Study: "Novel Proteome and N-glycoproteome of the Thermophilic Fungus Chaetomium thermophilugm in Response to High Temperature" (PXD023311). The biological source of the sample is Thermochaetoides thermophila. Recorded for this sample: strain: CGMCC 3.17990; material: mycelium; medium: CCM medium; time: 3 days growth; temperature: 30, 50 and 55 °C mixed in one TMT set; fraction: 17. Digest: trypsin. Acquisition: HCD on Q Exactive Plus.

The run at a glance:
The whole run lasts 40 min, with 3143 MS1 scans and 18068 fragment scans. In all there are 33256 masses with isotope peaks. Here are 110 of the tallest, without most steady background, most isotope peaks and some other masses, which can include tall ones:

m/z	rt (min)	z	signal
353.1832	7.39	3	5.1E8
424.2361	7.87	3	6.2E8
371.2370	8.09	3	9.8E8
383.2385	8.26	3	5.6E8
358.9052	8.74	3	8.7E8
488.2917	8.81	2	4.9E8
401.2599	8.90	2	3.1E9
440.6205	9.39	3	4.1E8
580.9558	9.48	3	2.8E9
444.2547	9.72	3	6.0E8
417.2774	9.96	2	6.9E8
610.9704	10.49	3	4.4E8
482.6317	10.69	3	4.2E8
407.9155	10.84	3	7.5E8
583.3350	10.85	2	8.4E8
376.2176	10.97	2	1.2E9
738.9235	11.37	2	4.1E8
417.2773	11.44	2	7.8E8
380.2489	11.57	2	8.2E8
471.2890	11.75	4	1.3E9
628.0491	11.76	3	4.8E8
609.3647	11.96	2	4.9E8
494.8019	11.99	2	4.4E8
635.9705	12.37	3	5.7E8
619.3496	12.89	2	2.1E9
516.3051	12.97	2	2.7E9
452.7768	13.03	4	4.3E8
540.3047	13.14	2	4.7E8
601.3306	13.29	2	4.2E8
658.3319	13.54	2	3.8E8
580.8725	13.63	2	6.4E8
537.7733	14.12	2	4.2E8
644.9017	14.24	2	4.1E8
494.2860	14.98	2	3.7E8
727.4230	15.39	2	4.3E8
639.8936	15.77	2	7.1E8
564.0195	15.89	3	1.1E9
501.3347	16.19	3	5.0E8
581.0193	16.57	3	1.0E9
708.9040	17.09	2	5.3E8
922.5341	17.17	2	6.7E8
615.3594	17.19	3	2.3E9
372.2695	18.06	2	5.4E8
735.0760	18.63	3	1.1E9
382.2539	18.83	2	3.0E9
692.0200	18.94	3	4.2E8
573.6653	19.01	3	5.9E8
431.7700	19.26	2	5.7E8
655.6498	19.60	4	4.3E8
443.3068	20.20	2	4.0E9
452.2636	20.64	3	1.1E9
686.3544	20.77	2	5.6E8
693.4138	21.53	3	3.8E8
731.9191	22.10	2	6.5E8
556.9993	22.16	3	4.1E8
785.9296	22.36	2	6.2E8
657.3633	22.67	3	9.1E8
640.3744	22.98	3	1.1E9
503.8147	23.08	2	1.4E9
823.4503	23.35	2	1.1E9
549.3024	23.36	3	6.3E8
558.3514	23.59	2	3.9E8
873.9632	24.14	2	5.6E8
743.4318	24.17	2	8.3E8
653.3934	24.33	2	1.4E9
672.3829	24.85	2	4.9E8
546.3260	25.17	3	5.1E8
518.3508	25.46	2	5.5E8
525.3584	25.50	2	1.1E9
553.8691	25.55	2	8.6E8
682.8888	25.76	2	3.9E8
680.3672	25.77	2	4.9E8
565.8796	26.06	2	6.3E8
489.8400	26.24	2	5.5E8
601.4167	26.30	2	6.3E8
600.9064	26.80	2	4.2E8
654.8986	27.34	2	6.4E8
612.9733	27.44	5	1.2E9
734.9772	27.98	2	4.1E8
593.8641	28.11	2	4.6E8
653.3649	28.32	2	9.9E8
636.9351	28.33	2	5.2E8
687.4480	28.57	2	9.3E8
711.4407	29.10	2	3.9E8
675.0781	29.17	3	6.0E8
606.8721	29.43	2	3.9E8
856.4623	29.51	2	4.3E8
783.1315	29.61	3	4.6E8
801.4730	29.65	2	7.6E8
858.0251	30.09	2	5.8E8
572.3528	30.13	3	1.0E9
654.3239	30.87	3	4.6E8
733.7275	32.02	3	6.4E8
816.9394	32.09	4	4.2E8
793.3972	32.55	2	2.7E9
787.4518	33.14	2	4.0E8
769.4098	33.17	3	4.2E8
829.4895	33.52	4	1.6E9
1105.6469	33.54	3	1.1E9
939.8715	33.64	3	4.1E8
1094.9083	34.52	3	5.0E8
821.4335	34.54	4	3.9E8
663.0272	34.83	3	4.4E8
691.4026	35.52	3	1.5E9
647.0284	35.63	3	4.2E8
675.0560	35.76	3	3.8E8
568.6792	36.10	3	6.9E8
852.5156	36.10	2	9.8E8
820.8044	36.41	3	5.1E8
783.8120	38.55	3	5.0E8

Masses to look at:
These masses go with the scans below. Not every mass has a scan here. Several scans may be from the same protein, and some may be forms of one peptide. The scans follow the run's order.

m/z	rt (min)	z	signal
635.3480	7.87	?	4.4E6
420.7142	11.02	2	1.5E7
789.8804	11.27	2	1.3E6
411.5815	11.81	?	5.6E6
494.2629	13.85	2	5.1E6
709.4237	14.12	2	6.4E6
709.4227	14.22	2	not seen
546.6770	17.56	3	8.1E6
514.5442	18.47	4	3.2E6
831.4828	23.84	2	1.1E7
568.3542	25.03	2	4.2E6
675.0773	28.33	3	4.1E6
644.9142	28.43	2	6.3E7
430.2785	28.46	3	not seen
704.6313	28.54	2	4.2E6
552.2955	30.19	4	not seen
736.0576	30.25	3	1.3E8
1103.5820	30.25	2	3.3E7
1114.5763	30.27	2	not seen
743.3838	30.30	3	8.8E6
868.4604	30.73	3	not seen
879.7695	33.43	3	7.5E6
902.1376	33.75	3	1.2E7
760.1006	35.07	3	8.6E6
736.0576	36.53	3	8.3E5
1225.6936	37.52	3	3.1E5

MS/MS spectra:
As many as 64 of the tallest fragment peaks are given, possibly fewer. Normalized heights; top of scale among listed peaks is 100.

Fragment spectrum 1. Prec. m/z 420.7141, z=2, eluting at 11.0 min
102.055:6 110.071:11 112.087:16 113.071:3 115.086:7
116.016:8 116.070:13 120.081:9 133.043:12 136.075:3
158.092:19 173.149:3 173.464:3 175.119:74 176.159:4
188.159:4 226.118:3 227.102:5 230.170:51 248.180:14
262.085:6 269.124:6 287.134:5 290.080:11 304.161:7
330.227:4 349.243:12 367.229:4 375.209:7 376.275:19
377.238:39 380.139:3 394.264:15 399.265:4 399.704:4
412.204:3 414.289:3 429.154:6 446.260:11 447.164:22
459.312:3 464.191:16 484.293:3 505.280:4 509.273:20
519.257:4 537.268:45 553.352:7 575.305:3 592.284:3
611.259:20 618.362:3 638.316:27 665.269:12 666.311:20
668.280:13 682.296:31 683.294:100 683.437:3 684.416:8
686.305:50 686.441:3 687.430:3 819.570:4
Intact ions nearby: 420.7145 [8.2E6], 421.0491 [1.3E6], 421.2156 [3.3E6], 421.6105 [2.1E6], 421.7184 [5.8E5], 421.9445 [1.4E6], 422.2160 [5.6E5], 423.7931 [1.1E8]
Ranking: none found

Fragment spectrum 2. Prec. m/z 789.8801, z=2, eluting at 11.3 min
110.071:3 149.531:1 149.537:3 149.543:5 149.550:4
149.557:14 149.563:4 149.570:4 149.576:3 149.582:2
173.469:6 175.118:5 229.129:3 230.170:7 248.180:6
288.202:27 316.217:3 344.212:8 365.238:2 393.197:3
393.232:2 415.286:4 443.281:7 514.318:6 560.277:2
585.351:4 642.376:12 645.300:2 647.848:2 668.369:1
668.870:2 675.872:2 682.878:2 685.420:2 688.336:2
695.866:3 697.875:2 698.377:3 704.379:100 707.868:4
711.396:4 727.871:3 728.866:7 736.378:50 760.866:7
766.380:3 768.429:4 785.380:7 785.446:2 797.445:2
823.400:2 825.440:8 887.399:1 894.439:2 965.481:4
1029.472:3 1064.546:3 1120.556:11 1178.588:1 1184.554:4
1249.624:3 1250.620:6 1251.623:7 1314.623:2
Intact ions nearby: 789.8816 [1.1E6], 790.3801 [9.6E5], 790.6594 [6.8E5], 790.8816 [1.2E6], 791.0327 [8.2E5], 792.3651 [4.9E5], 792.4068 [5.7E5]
Ranking: unassigned

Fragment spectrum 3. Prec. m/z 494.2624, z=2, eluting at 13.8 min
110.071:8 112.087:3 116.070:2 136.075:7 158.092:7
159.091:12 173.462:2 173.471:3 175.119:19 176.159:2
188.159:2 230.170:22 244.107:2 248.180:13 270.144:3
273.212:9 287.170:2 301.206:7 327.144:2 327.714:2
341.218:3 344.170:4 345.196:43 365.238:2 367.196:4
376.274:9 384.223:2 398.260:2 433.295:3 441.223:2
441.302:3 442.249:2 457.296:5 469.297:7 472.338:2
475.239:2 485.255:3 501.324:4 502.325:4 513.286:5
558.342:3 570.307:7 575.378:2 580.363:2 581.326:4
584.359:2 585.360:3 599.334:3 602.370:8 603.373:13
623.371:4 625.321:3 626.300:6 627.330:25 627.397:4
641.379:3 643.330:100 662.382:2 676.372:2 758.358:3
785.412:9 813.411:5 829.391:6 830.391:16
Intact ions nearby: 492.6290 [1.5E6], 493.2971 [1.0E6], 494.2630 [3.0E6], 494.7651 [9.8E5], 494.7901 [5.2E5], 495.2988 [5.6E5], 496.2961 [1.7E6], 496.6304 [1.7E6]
Ranking:
- [+229.1629]-DPAGGWR | 0.99
Annotated peaks: 112.087 imm. R-NH3, 158.092 y1-NH3, 159.091 imm. W, 175.119 y1, 230.170 cleaved tag, 244.107 internal GW, 344.170 y2-NH3, 345.196 b1, 442.249 b2, 475.239 y4, 485.255 precursor-H2O++, 513.286 b3, 570.307 b4, 599.334 a5, 626.300 y6-NH3, 627.330 b5, 643.330 y6, 785.412 a6, 813.411 b6

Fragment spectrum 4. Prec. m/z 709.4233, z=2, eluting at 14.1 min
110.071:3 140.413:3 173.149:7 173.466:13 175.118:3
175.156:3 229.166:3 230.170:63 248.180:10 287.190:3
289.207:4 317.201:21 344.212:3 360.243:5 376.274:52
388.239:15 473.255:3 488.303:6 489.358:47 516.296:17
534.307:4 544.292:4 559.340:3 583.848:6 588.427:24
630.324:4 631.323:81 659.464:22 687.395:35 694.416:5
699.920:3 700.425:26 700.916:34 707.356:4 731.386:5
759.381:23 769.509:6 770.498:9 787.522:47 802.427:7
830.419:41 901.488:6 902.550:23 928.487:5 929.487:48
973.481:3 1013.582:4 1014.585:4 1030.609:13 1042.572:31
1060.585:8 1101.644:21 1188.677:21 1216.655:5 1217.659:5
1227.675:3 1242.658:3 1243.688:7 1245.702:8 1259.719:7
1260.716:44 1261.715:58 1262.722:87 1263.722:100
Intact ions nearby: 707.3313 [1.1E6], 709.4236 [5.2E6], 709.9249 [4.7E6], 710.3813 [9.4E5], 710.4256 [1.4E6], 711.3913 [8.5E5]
Ranking:
- [+229.1629]-SAQDQAVLK[+229.1629] | 0.99
Annotated peaks: 230.170 cleaved tag, 289.207 a1, 317.201 b1, 360.243 a2, 376.274 y1, 388.239 b2, 488.303 a3, 489.358 y2, 516.296 b3, 588.427 y3, 631.323 b4, 659.464 y4, 700.916 precursor-NH3++, 731.386 a5, 759.381 b5, 770.498 y5-NH3, 787.522 y5, 802.427 a6, 830.419 b6, 901.488 a7, 902.550 y6, 929.487 b7, 1013.582 y7-NH3, 1014.585 y7-NH3 isotope, 1030.609 y7, 1042.572 b8, 1101.644 y8

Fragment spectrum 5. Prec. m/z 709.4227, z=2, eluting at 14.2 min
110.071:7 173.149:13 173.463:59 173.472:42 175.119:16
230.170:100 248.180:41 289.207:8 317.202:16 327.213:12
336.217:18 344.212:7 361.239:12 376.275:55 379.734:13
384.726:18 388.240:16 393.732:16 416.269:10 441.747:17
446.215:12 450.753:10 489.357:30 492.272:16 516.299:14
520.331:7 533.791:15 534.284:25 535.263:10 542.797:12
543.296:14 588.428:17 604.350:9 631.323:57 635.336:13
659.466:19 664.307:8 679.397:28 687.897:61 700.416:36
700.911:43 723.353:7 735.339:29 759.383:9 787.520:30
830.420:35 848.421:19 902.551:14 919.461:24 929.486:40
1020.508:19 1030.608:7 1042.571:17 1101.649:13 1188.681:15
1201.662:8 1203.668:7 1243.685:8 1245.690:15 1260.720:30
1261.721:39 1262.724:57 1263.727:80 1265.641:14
Same precursor as scan 4 and at about the same time. The peaks in common include that scan's y1, y2, y3, y4, y5, y6, y7 and y8.
Ranking:
- [+229.1629]-SAQDQAVLK[+229.1629] | 0.99
Annotated peaks: 230.170 cleaved tag, 289.207 a1, 317.202 b1, 376.275 y1, 388.240 b2, 489.357 y2, 516.299 b3, 588.428 y3, 631.323 b4, 659.466 y4, 700.416 precursor-H2O++, 700.911 precursor-NH3++, 759.383 b5, 787.520 y5, 830.420 b6, 902.551 y6, 929.486 b7, 1030.608 y7, 1042.571 b8, 1101.649 y8

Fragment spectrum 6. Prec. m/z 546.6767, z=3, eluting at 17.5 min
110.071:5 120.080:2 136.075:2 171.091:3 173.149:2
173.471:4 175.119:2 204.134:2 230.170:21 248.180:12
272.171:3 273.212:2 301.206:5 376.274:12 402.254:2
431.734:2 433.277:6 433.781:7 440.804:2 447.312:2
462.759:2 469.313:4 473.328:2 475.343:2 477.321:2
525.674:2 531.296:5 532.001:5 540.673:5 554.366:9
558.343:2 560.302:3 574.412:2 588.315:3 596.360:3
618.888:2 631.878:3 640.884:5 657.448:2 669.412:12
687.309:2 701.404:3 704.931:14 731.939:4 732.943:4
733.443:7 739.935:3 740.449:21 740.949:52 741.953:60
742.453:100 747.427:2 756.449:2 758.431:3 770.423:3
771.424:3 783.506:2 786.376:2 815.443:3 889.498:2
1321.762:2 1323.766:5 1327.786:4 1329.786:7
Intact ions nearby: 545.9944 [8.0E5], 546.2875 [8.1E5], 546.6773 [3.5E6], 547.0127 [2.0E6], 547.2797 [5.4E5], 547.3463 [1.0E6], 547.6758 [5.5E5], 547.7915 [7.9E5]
Ranking:
- [+229.1629]-ATEGLGFK[+229.1629]K[+229.1629] | 0.99
Annotated peaks: 120.080 imm. F, 230.170 cleaved tag, 273.212 a1, 301.206 b1, 376.274 y1, 402.254 b2, 440.804 y3++, 469.313 y4++, 531.296 b3, 540.673 precursor-H2O+++, 554.366 y6++, 588.315 b4, 618.888 y7++, 631.878 b8++, 669.412 y8++, 701.404 b5

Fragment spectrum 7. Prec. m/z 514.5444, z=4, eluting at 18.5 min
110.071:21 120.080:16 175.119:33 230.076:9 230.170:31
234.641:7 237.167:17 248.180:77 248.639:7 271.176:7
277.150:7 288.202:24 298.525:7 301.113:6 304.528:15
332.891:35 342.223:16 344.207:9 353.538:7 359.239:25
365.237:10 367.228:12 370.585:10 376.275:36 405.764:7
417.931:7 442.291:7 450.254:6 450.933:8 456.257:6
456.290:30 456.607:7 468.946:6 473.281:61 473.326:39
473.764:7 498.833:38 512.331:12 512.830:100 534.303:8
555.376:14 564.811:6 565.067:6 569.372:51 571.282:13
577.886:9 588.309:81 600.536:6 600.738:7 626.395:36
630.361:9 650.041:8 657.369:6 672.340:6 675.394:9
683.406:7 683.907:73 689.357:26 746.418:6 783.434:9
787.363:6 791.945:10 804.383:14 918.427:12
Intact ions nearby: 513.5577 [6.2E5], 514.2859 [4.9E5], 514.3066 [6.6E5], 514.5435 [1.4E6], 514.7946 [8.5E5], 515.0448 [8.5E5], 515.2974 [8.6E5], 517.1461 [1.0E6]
Ranking: no confident match

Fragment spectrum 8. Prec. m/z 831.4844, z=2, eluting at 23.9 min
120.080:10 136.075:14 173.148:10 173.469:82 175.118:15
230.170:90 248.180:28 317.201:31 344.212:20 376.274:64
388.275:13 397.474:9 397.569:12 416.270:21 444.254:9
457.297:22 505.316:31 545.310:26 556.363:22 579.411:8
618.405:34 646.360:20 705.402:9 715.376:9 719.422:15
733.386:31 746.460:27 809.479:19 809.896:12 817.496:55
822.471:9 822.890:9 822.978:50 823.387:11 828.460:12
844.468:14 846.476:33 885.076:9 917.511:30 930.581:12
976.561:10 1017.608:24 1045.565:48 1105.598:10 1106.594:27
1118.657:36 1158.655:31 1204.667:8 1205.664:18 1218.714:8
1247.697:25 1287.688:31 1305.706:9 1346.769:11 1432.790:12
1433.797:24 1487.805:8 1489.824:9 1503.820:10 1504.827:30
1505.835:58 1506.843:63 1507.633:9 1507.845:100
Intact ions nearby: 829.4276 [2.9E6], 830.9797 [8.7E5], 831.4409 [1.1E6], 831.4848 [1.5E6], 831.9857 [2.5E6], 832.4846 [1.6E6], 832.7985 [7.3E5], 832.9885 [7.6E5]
Ranking:
- [+229.1629]-NLVYVTGLQPTAR at M+1 | 0.85
Annotated peaks: 136.075 imm. Y, 175.118 y1, 230.170 cleaved tag, 344.212 b1, 444.254 y4, 457.297 b2, 556.363 b3, 719.422 b4, 822.471 precursor-NH3++, 822.978 precursor-NH3++ isotope, 976.561 b7, 1105.598 y10, 1106.594 y10 isotope, 1204.667 y11, 1205.664 y11 isotope

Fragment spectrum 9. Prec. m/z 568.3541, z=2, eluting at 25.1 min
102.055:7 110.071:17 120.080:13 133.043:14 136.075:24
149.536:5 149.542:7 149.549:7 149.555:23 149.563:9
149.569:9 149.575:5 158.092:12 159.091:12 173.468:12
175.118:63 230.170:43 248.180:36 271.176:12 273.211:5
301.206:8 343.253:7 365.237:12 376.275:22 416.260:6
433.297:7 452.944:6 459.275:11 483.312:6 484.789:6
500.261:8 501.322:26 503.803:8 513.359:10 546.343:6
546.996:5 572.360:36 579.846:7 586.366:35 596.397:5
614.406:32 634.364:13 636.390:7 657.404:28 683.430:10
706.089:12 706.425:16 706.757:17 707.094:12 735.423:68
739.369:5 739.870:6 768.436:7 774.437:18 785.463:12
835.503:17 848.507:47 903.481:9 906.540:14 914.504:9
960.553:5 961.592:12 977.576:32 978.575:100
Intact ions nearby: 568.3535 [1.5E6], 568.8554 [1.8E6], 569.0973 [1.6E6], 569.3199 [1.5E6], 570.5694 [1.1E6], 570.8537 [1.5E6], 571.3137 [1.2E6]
Ranking:
- [+229.1629]-AGTLYLLR | 0.99
Annotated peaks: 136.075 imm. Y, 158.092 y1-NH3, 175.118 y1, 230.170 cleaved tag, 271.176 y2-NH3, 273.211 a1, 301.206 b1, 459.275 b3, 546.343 y4-H2O, 572.360 b4, 735.423 b5, 835.503 y7, 848.507 b6, 961.592 b7

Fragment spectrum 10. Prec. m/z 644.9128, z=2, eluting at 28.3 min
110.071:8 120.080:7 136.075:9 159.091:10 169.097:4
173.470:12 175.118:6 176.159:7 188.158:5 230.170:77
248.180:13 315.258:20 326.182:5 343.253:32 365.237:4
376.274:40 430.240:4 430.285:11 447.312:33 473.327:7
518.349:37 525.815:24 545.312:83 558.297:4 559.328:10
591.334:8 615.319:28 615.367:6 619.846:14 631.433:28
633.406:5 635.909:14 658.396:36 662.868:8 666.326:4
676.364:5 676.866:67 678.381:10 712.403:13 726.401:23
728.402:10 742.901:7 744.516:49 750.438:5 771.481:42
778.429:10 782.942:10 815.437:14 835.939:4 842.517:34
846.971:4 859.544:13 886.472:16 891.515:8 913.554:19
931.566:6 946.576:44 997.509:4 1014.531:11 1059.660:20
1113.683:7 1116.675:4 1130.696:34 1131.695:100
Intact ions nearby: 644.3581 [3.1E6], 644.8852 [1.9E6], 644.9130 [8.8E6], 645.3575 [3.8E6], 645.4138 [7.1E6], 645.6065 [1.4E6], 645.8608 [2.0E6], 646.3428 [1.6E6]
Ranking:
- [+229.1629]-LSDLLAAK[+229.1629] | 0.99
Annotated peaks: 230.170 cleaved tag, 315.258 a1, 343.253 b1, 376.274 y1, 430.285 b2, 447.312 y2, 518.349 y3, 545.312 b3, 631.433 y4, 635.909 precursor-H2O++, 658.396 b4, 744.516 y5, 771.481 b5, 842.517 b6, 859.544 y6, 913.554 b7, 946.576 y7

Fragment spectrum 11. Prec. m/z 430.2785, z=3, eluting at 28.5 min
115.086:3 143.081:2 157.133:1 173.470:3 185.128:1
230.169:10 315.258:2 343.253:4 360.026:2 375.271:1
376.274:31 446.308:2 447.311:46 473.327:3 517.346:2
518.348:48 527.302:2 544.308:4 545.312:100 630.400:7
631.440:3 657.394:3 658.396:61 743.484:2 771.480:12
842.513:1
Same neutral mass as scan 10, at another charge and at about the same time. Recurring here: that scan's b1, b3, b4, b5, b6, y1, y2 and y3.
Ranking:
- [+229.1629]-LSDLLAAK[+229.1629] | 0.99
Annotated peaks: 115.086 internal AA-CO, 143.081 internal AA, 157.133 internal LA-CO, 185.128 internal LA, 230.169 cleaved tag, 315.258 a1, 343.253 b1, 376.274 y1, 447.311 y2, 518.348 y3, 527.302 b3-H2O, 545.312 b3, 630.400 a4, 658.396 b4, 743.484 a5, 771.480 b5, 842.513 b6

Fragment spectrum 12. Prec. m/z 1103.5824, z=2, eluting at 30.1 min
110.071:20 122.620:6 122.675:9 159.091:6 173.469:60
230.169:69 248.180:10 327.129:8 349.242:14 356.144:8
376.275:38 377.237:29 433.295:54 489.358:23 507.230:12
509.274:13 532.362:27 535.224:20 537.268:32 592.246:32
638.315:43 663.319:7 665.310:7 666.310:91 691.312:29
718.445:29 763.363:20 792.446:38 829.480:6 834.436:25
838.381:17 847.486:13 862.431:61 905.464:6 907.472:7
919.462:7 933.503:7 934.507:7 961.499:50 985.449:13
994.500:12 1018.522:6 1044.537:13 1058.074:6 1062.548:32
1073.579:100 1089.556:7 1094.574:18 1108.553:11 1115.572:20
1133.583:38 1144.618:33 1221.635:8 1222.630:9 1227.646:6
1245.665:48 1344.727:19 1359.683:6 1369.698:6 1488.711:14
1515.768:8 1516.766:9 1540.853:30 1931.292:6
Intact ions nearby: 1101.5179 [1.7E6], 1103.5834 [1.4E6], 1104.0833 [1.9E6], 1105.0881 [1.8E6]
Ranking:
- [+229.1629]-FC[+57.0215]EPVVTAPEEWVGK[+229.1629] | 0.99
Annotated peaks: 159.091 imm. W, 230.169 cleaved tag, 349.242 a1, 356.144 internal PEE, 376.275 y1, 377.237 b1, 433.295 y2, 509.274 a2, 532.362 y3, 537.268 b2, 638.315 a3, 666.310 b3, 718.445 y4, 763.363 b4, 829.480 y5-H2O, 834.436 a5, 847.486 y5, 862.431 b5, 933.503 a6, 934.507 a6 isotope, 961.499 b6, 1044.537 b7-H2O, 1062.548 b7, 1073.579 y7, 1094.574 precursor-H2O++, 1115.572 b8-H2O, 1133.583 b8, 1144.618 y8, 1227.646 y9-H2O, 1245.665 y9, 1344.727 y10, 1359.683 b10, 1488.711 b11, 1540.853 y12

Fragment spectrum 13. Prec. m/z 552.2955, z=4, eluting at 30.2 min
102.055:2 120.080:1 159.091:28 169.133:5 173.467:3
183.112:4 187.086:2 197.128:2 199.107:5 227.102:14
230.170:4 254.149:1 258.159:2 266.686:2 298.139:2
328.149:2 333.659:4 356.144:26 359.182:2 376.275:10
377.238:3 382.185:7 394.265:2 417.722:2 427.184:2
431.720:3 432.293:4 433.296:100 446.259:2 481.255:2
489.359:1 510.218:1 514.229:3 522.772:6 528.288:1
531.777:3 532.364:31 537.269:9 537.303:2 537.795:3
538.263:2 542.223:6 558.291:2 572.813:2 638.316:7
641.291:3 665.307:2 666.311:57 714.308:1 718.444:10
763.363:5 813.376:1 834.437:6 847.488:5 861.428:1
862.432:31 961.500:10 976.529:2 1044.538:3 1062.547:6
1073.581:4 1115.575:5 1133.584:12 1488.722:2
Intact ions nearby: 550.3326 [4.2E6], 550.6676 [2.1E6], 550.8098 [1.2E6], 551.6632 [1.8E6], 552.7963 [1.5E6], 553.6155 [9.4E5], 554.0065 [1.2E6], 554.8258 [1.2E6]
Same neutral mass as scan 12, in a different charge state and at about the same time. The peaks in common include that scan's b8, b11, y1, y2, y3, y4, y5 and y7.
Ranking:
- [+229.1629]-FC[+57.0215]EPVVTAPEEWVGK[+229.1629] | 0.99
Annotated peaks: 102.055 imm. E, 120.080 imm. F, 159.091 imm. W, 169.133 internal PV-CO, 197.128 internal PV, 199.107 internal EP-CO, 227.102 internal EP, 230.170 cleaved tag, 266.686 y3++, 298.139 internal APE, 356.144 internal PEE, 376.275 y1, 377.238 b1, 427.184 internal APEE, 433.296 y2, 528.288 y7-H2O++, 532.364 y3, 537.269 b2, 542.223 internal PEEW, 572.813 y8++, 638.316 a3, 641.291 internal PEEWV, 666.311 b3, 718.444 y4, 763.363 b4, 834.437 a5, 847.488 y5, 862.432 b5, 961.500 b6, 976.529 y6, 1044.538 b7-H2O, 1062.547 b7, 1073.581 y7, 1115.575 b8-H2O, 1133.584 b8, 1488.722 b11

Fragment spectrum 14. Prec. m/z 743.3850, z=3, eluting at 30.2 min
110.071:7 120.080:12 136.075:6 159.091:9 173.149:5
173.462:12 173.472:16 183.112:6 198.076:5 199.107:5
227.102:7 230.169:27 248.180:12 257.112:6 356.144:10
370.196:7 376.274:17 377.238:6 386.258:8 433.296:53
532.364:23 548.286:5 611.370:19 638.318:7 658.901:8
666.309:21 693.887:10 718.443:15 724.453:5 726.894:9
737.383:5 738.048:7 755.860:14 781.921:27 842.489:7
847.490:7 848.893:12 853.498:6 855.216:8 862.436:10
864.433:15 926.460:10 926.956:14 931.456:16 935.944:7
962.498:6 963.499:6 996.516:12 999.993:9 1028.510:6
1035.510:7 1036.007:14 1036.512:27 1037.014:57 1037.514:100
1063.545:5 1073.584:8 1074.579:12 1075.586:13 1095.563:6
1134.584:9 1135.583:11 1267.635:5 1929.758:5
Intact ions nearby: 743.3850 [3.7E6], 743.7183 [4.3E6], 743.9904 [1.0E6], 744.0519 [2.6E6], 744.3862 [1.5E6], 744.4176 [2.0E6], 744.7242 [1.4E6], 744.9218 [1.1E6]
Compared with scan 13, the neutral mass is about 21.98 Da heavier. Recurring here: that scan's b1, b3, b5, y1, y2, y3, y4 and y5. Shifted by that mass: scan 13's y7 to 1095.563.
Ranking:
- [+229.1629]-FC[+57.0215]EPVVTAPEEWVGK[+229.1629], carrying a sodium ion in place of a proton (+21.982 Da) at an undetermined site | 0.90
Annotated peaks: 120.080 imm. F, 159.091 imm. W, 230.169 cleaved tag, 376.274 y1, 377.238 b1, 433.296 y2, 532.364 y3, 548.286 y7++, 638.318 a3, 666.309 b3, 718.443 y4, 737.383 precursor-H2O+++, 781.921 y12++, 847.490 y5, 862.436 b5, 926.460 y14++, 926.956 y14++ isotope, 1095.563 y7, 1267.635 y9

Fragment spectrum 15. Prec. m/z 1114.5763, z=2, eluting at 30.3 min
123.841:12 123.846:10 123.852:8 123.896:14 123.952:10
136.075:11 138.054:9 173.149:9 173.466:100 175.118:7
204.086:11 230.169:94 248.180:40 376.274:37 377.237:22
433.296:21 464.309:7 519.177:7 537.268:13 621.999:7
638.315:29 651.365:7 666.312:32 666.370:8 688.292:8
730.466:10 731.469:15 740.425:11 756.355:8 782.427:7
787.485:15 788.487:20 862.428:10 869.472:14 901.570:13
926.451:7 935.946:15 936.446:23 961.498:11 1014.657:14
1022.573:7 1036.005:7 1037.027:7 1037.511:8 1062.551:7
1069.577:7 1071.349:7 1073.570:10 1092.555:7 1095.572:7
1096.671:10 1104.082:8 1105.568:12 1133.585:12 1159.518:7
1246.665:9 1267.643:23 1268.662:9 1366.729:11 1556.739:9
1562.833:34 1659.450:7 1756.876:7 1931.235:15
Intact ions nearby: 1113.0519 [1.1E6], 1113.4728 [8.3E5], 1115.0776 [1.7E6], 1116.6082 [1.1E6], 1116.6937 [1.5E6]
Same neutral mass as scan 14, at another charge and at about the same time. A modification may sit on another residue here, which would move the fragments between the two sites. Recurring here: that scan's b1, b3, b5, y1, y2, y7, y9 and y14++.
Ranking:
- [+229.1629]-FC[+57.0215]EPVVTAPEEWVGK[+229.1629] with a sodium ion in place of a proton (+21.982 Da) (unlocalised) | 0.90
Annotated peaks: 230.169 cleaved tag, 376.274 y1, 377.237 b1, 433.296 y2, 537.268 b2, 638.315 a3, 666.312 b3, 862.428 b5, 869.472 y5, 926.451 y14++, 961.498 b6, 1062.551 b7, 1095.572 y7, 1105.568 precursor-H2O++, 1133.585 b8, 1267.643 y9, 1366.729 y10, 1562.833 y12

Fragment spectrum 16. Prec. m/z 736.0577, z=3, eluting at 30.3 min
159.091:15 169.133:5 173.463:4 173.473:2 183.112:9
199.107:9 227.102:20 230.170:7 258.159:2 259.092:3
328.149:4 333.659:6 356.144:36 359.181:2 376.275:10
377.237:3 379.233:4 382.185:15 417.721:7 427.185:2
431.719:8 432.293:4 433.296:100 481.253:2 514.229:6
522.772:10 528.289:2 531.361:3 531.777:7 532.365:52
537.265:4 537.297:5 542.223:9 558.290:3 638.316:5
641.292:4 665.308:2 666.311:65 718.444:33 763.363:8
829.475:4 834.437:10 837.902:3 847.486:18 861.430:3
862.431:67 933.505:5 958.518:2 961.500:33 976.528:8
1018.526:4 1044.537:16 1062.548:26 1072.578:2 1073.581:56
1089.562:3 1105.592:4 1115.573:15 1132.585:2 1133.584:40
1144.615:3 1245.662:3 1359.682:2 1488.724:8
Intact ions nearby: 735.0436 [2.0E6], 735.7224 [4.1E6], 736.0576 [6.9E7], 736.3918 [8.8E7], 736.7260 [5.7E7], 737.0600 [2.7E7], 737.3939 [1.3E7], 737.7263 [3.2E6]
The same neutral mass as scan 12, in a different charge state and at about the same time. Recurring here: that scan's y1, y2, y3, y4, y5, y7, y8 and y9.
Ranking:
- [+229.1629]-FC[+57.0215]EPVVTAPEEWVGK[+229.1629] | 0.99
Annotated peaks: 159.091 imm. W, 199.107 internal EP-CO, 227.102 internal EP, 230.170 cleaved tag, 259.092 internal EE, 356.144 internal PEE, 376.275 y1, 377.237 b1, 433.296 y2, 528.289 y7-H2O++, 532.365 y3, 537.265 b2, 537.297 y7++, 542.223 internal PEEW, 638.316 a3, 641.292 internal PEEWV, 666.311 b3, 718.444 y4, 763.363 b4, 829.475 y5-H2O, 834.437 a5, 847.486 y5, 862.431 b5, 933.505 a6, 958.518 y6-H2O, 961.500 b6, 976.528 y6, 1044.537 b7-H2O, 1062.548 b7, 1073.581 y7, 1105.592 a8, 1115.573 b8-H2O, 1133.584 b8, 1144.615 y8, 1245.662 y9, 1359.682 b10, 1488.724 b11

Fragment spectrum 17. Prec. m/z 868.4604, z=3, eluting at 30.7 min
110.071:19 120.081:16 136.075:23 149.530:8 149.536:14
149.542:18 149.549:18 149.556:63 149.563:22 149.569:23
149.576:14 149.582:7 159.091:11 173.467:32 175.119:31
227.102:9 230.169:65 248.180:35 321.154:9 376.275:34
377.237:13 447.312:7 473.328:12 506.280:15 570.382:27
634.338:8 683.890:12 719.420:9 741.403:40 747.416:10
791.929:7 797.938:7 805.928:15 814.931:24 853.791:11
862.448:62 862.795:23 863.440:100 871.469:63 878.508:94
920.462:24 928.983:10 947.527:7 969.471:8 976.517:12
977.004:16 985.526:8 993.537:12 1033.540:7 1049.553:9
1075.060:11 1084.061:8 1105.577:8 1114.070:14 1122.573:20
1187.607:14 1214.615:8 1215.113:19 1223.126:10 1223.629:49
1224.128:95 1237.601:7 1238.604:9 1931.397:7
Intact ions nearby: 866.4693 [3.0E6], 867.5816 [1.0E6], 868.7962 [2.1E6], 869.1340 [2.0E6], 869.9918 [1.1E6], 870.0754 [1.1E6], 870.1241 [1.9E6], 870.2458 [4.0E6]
Ranking:
- [+229.1629]-FEQLDFK[+229.1629]DEN[+0.9840]NLLTVYR | 0.99
Annotated peaks: 120.081 imm. F, 136.075 imm. Y, 175.119 y1, 230.169 cleaved tag, 321.154 y2-NH3, 377.237 b1, 506.280 b2, 634.338 b3, 683.890 b7++, 741.403 b8++, 747.416 b4, 797.938 y11++, 805.928 b9++, 862.448 b5, 862.795 precursor-NH3+++, 863.440 b10++, 871.469 y12++, 878.508 y7, 920.462 b11++, 928.983 y13++, 976.517 y8-NH3, 977.004 b12++, 985.526 y14++, 993.537 y8, 1033.540 b13++, 1049.553 y15++, 1075.060 b14-H2O++, 1084.061 b14++, 1114.070 y16++, 1122.573 y9, 1237.601 y10, 1238.604 y10 isotope

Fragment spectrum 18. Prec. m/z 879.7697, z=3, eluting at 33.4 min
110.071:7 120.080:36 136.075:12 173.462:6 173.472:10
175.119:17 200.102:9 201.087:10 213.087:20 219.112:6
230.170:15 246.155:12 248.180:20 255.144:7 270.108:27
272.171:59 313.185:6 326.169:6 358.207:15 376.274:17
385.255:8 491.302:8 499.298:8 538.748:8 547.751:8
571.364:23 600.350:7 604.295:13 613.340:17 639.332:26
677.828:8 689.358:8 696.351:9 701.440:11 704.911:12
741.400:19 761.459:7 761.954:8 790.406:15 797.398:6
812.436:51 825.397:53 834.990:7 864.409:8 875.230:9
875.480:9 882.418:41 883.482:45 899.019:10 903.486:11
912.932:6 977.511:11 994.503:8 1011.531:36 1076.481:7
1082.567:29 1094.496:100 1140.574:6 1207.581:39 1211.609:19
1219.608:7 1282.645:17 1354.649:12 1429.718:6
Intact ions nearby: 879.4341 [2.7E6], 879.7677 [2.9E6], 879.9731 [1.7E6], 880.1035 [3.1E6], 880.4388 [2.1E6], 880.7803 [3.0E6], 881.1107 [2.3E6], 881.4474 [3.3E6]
Ranking:
- [+229.1629]-FFDGEGPDLFAEAQAAQNNIPR at M+1 | 0.99
Annotated peaks: 120.080 imm. F, 175.119 y1, 200.102 internal AQ, 201.087 internal AE, 213.087 internal PD, 219.112 internal FA, 230.170 cleaved tag, 255.144 y2-NH3, 270.108 internal GPD, 272.171 y2, 326.169 internal PDL, 385.255 y3, 499.298 y4, 613.340 y5, 639.332 b3, 696.351 b4, 741.400 y6, 797.398 a5, 812.436 y7, 825.397 b5, 864.409 b6-H2O, 882.418 b6, 994.503 y9-NH3, 1011.531 y9, 1076.481 b8-H2O, 1082.567 y10, 1094.496 b8, 1207.581 b9, 1211.609 y11, 1282.645 y12, 1354.649 b10, 1429.718 y13

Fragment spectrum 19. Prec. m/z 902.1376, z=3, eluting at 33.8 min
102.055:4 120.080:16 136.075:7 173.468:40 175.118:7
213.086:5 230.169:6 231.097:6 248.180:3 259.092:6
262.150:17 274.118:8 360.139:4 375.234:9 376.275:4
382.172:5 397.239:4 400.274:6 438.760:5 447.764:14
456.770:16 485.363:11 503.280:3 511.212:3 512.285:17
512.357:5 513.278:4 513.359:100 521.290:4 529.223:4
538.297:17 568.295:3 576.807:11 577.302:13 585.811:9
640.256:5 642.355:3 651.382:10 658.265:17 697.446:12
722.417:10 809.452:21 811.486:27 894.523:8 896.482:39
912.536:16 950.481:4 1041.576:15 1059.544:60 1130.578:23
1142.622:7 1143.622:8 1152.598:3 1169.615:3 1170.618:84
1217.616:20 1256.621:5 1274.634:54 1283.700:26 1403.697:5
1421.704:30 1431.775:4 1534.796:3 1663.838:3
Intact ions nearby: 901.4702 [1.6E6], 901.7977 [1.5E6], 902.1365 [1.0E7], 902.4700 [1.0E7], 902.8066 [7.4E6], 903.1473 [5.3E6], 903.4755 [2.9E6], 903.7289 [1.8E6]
Ranking:
- [+229.1629]-LGIPSNTEEIFGSAYSSAIYISR | 0.99
Annotated peaks: 102.055 imm. E, 120.080 imm. F, 136.075 imm. Y, 175.118 y1, 213.086 internal TE-H2O, 230.169 cleaved tag, 231.097 internal TE, 259.092 internal EE, 262.150 y2, 360.139 internal TEE, 375.234 y3, 400.274 b2, 485.363 a3, 513.359 b3, 529.223 internal PSNTE, 538.297 y4, 651.382 y5, 658.265 internal PSNTEE, 697.446 b5, 722.417 y6, 809.452 y7, 811.486 b6, 894.523 b7-H2O, 896.482 y8, 912.536 b7, 1041.576 b8, 1059.544 y9, 1130.578 y10, 1142.622 a9, 1143.622 a9 isotope, 1152.598 b9-H2O, 1170.618 b9, 1217.616 y11, 1256.621 y12-H2O, 1274.634 y12, 1283.700 b10, 1403.697 y13-H2O, 1421.704 y13, 1534.796 y14, 1663.838 y15

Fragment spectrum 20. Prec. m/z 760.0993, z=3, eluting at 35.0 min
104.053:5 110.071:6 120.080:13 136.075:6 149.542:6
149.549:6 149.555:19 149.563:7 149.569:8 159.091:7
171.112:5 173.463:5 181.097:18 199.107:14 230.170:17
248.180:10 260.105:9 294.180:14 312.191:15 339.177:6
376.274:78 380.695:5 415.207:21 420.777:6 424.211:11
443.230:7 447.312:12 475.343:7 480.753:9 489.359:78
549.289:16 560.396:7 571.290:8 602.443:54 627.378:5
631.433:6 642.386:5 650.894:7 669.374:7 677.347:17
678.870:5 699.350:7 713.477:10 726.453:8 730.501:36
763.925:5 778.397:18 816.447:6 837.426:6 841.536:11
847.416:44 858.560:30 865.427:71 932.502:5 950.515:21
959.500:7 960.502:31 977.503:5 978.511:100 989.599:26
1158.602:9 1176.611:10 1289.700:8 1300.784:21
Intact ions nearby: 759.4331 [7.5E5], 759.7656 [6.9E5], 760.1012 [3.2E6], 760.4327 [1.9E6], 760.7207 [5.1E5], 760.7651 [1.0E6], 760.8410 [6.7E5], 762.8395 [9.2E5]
Ranking:
- [+229.1629]-TSMQTSIPTIMQQLLK[+229.1629] | 0.99
Annotated peaks: 104.053 imm. M, 171.112 internal PT-CO, 181.097 internal PT-H2O, 199.107 internal PT, 230.170 cleaved tag, 260.105 internal MQ, 294.180 internal IPT-H2O, 312.191 internal IPT, 376.274 y1, 443.230 internal PTIM, 489.359 y2, 549.289 b3, 571.290 internal PTIMQ, 602.443 y3, 642.386 y9-NH3++, 650.894 y9++, 677.347 b4, 699.350 internal PTIMQQ, 713.477 y4-NH3, 730.501 y4, 778.397 b5, 837.426 a6, 841.536 y5-NH3, 847.416 b6-H2O, 858.560 y5, 865.427 b6, 950.515 a7, 960.502 b7-H2O, 978.511 b7, 989.599 y6, 1158.602 b9-H2O, 1176.611 b9, 1289.700 b10, 1300.784 y9

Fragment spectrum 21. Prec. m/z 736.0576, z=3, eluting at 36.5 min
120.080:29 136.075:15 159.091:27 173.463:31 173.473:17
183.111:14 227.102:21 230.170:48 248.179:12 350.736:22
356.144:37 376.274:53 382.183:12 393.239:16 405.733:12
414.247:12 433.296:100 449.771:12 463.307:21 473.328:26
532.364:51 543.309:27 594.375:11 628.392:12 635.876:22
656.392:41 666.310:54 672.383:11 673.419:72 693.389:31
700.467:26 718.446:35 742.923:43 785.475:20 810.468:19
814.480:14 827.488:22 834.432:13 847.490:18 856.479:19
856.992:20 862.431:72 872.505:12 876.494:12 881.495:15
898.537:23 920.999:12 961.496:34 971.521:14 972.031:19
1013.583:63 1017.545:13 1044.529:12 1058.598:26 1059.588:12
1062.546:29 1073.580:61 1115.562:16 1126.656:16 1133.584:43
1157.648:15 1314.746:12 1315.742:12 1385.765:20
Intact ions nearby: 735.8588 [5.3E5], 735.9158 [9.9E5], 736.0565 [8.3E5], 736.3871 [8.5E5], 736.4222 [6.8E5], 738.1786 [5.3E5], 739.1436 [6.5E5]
Same precursor as scan 16, but 6 min later. Shared peaks include scan 16's b7, b8, y1, y2, y3, y4, y5 and y7.
Ranking:
- [+229.1629]-FC[+57.0215]EPVVTAPEEWVGK[+229.1629] | 0.99
Annotated peaks: 120.080 imm. F, 159.091 imm. W, 230.170 cleaved tag, 356.144 internal PEE, 376.274 y1, 433.296 y2, 532.364 y3, 666.310 b3, 718.446 y4, 834.432 a5, 847.490 y5, 862.431 b5, 961.496 b6, 1044.529 b7-H2O, 1062.546 b7, 1073.580 y7, 1133.584 b8

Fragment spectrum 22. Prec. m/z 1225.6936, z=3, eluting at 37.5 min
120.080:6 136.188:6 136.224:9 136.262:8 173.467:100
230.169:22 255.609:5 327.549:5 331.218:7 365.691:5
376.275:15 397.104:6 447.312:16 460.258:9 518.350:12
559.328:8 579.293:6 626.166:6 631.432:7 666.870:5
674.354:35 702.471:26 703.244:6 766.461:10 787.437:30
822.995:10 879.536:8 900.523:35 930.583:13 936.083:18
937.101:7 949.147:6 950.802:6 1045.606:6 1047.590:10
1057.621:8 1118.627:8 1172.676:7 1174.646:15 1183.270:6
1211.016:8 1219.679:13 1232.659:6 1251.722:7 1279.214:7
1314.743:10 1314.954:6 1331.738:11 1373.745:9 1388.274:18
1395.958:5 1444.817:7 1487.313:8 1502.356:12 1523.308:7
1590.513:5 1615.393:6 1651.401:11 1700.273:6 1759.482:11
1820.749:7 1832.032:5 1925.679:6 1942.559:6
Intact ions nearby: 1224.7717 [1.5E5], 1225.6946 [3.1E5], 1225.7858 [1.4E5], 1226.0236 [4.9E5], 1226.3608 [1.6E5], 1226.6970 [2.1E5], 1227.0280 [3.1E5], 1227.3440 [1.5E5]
Ranking:
- [+229.1629]-TEVDLIFANVTEQDILLK[+229.1629]EDLDALAAK[+229.1629] | 0.99
Annotated peaks: 120.080 imm. F, 230.169 cleaved tag, 331.218 b1, 376.275 y1, 447.312 y2, 460.258 b2, 518.350 y3, 559.328 b3, 631.432 y4, 674.354 b4, 702.471 y5, 766.461 y10++, 787.437 b5, 822.995 y11++, 879.536 y12++, 900.523 b6, 930.583 y7, 936.083 y13++, 1045.606 y8, 1047.590 b7, 1057.621 y15++, 1118.627 b8, 1172.676 y17++, 1174.646 y9, 1219.679 precursor-H2O+++, 1232.659 b9, 1279.214 y19++, 1314.743 y20++, 1331.738 b10, 1388.274 y21++, 1444.817 y22++, 1487.313 b22++

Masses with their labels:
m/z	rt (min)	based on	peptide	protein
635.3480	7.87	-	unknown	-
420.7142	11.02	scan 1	unknown	-
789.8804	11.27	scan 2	unknown	-
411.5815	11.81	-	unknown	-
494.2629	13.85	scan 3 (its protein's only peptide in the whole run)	[+229.1629]-DPAGGWR	Cholesterol oxidase (G0S7F7) (rests on one peptide)
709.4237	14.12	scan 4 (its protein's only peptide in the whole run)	[+229.1629]-SAQDQAVLK[+229.1629]	Uncharacterized protein (G0SB76) (rests on one peptide)
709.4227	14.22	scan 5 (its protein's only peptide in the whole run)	[+229.1629]-SAQDQAVLK[+229.1629]	Uncharacterized protein (G0SB76) (rests on one peptide)
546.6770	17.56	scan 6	[+229.1629]-ATEGLGFK[+229.1629]K[+229.1629]	NADH-cytochrome b5 reductase (G0S4G1)
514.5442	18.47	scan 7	unknown	-
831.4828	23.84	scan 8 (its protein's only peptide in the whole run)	[+229.1629]-NLVYVTGLQPTAR at M+1	General negative regulator of transcription subunit 4 (G0S8U0) (rests on one peptide)
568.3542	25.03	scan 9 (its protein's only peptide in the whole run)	[+229.1629]-AGTLYLLR	Uncharacterized protein (G0S8R0) (rests on one peptide)
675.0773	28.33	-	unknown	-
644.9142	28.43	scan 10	[+229.1629]-LSDLLAAK[+229.1629]	4-nitrophenylphosphatase (G0S5Y7)
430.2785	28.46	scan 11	[+229.1629]-LSDLLAAK[+229.1629]	4-nitrophenylphosphatase (G0S5Y7)
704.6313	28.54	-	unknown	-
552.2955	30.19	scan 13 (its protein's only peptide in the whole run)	[+229.1629]-FC[+57.0215]EPVVTAPEEWVGK[+229.1629]	Copper acquisition factor BIM1-like domain-containing protein (G0S8Q3) (rests on one peptide)
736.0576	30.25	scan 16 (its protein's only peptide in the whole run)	[+229.1629]-FC[+57.0215]EPVVTAPEEWVGK[+229.1629]	Copper acquisition factor BIM1-like domain-containing protein (G0S8Q3) (rests on one peptide)
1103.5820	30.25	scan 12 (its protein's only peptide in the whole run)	[+229.1629]-FC[+57.0215]EPVVTAPEEWVGK[+229.1629]	Copper acquisition factor BIM1-like domain-containing protein (G0S8Q3) (rests on one peptide)
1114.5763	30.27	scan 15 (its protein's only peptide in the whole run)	[+229.1629]-FC[+57.0215]EPVVTAPEEWVGK[+229.1629] + a sodium ion in place of a proton (+21.982 Da) (site open)	Copper acquisition factor BIM1-like domain-containing protein (G0S8Q3) (rests on one peptide)
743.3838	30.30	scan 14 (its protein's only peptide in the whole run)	[+229.1629]-FC[+57.0215]EPVVTAPEEWVGK[+229.1629] and a sodium ion in place of a proton (+21.982 Da), position not fixed by the fragments	Copper acquisition factor BIM1-like domain-containing protein (G0S8Q3) (rests on one peptide)
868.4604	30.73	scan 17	[+229.1629]-FEQLDFK[+229.1629]DEN[+0.9840]NLLTVYR	Importin N-terminal domain-containing protein (G0S0Y8)
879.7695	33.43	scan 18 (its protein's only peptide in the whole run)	[+229.1629]-FFDGEGPDLFAEAQAAQNNIPR at M+1	UAS domain-containing protein (G0S0Y2) (rests on one peptide)
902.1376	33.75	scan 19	[+229.1629]-LGIPSNTEEIFGSAYSSAIYISR	4-nitrophenylphosphatase (G0S5Y7)
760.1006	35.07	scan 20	[+229.1629]-TSMQTSIPTIMQQLLK[+229.1629]	Importin N-terminal domain-containing protein (G0S0Y8)
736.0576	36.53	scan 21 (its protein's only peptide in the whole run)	[+229.1629]-FC[+57.0215]EPVVTAPEEWVGK[+229.1629]	Copper acquisition factor BIM1-like domain-containing protein (G0S8Q3) (rests on one peptide)
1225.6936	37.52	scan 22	[+229.1629]-TEVDLIFANVTEQDILLK[+229.1629]EDLDALAAK[+229.1629]	NADH-cytochrome b5 reductase (G0S4G1)

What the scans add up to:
- Scans 6 and 22: 2 peptides of NADH-cytochrome b5 reductase (CTHT_0022690, G0S4G1, Chaetomium thermophilum). These scans cover residues 205-231 and 288-296 of its 310 residues.
- Scans 10, 11 and 19: 2 peptides of 4-nitrophenylphosphatase (CTHT_0025390, G0S5Y7, Chaetomium thermophilum). These scans cover residues 48-70 and 269-276 of its 277 residues.
- Scans 17 and 20: 2 peptides of Importin N-terminal domain-containing protein (CTHT_0011710, G0S0Y8, Chaetomium thermophilum). These scans cover residues 494-510 and 542-557 of its 1054 residues.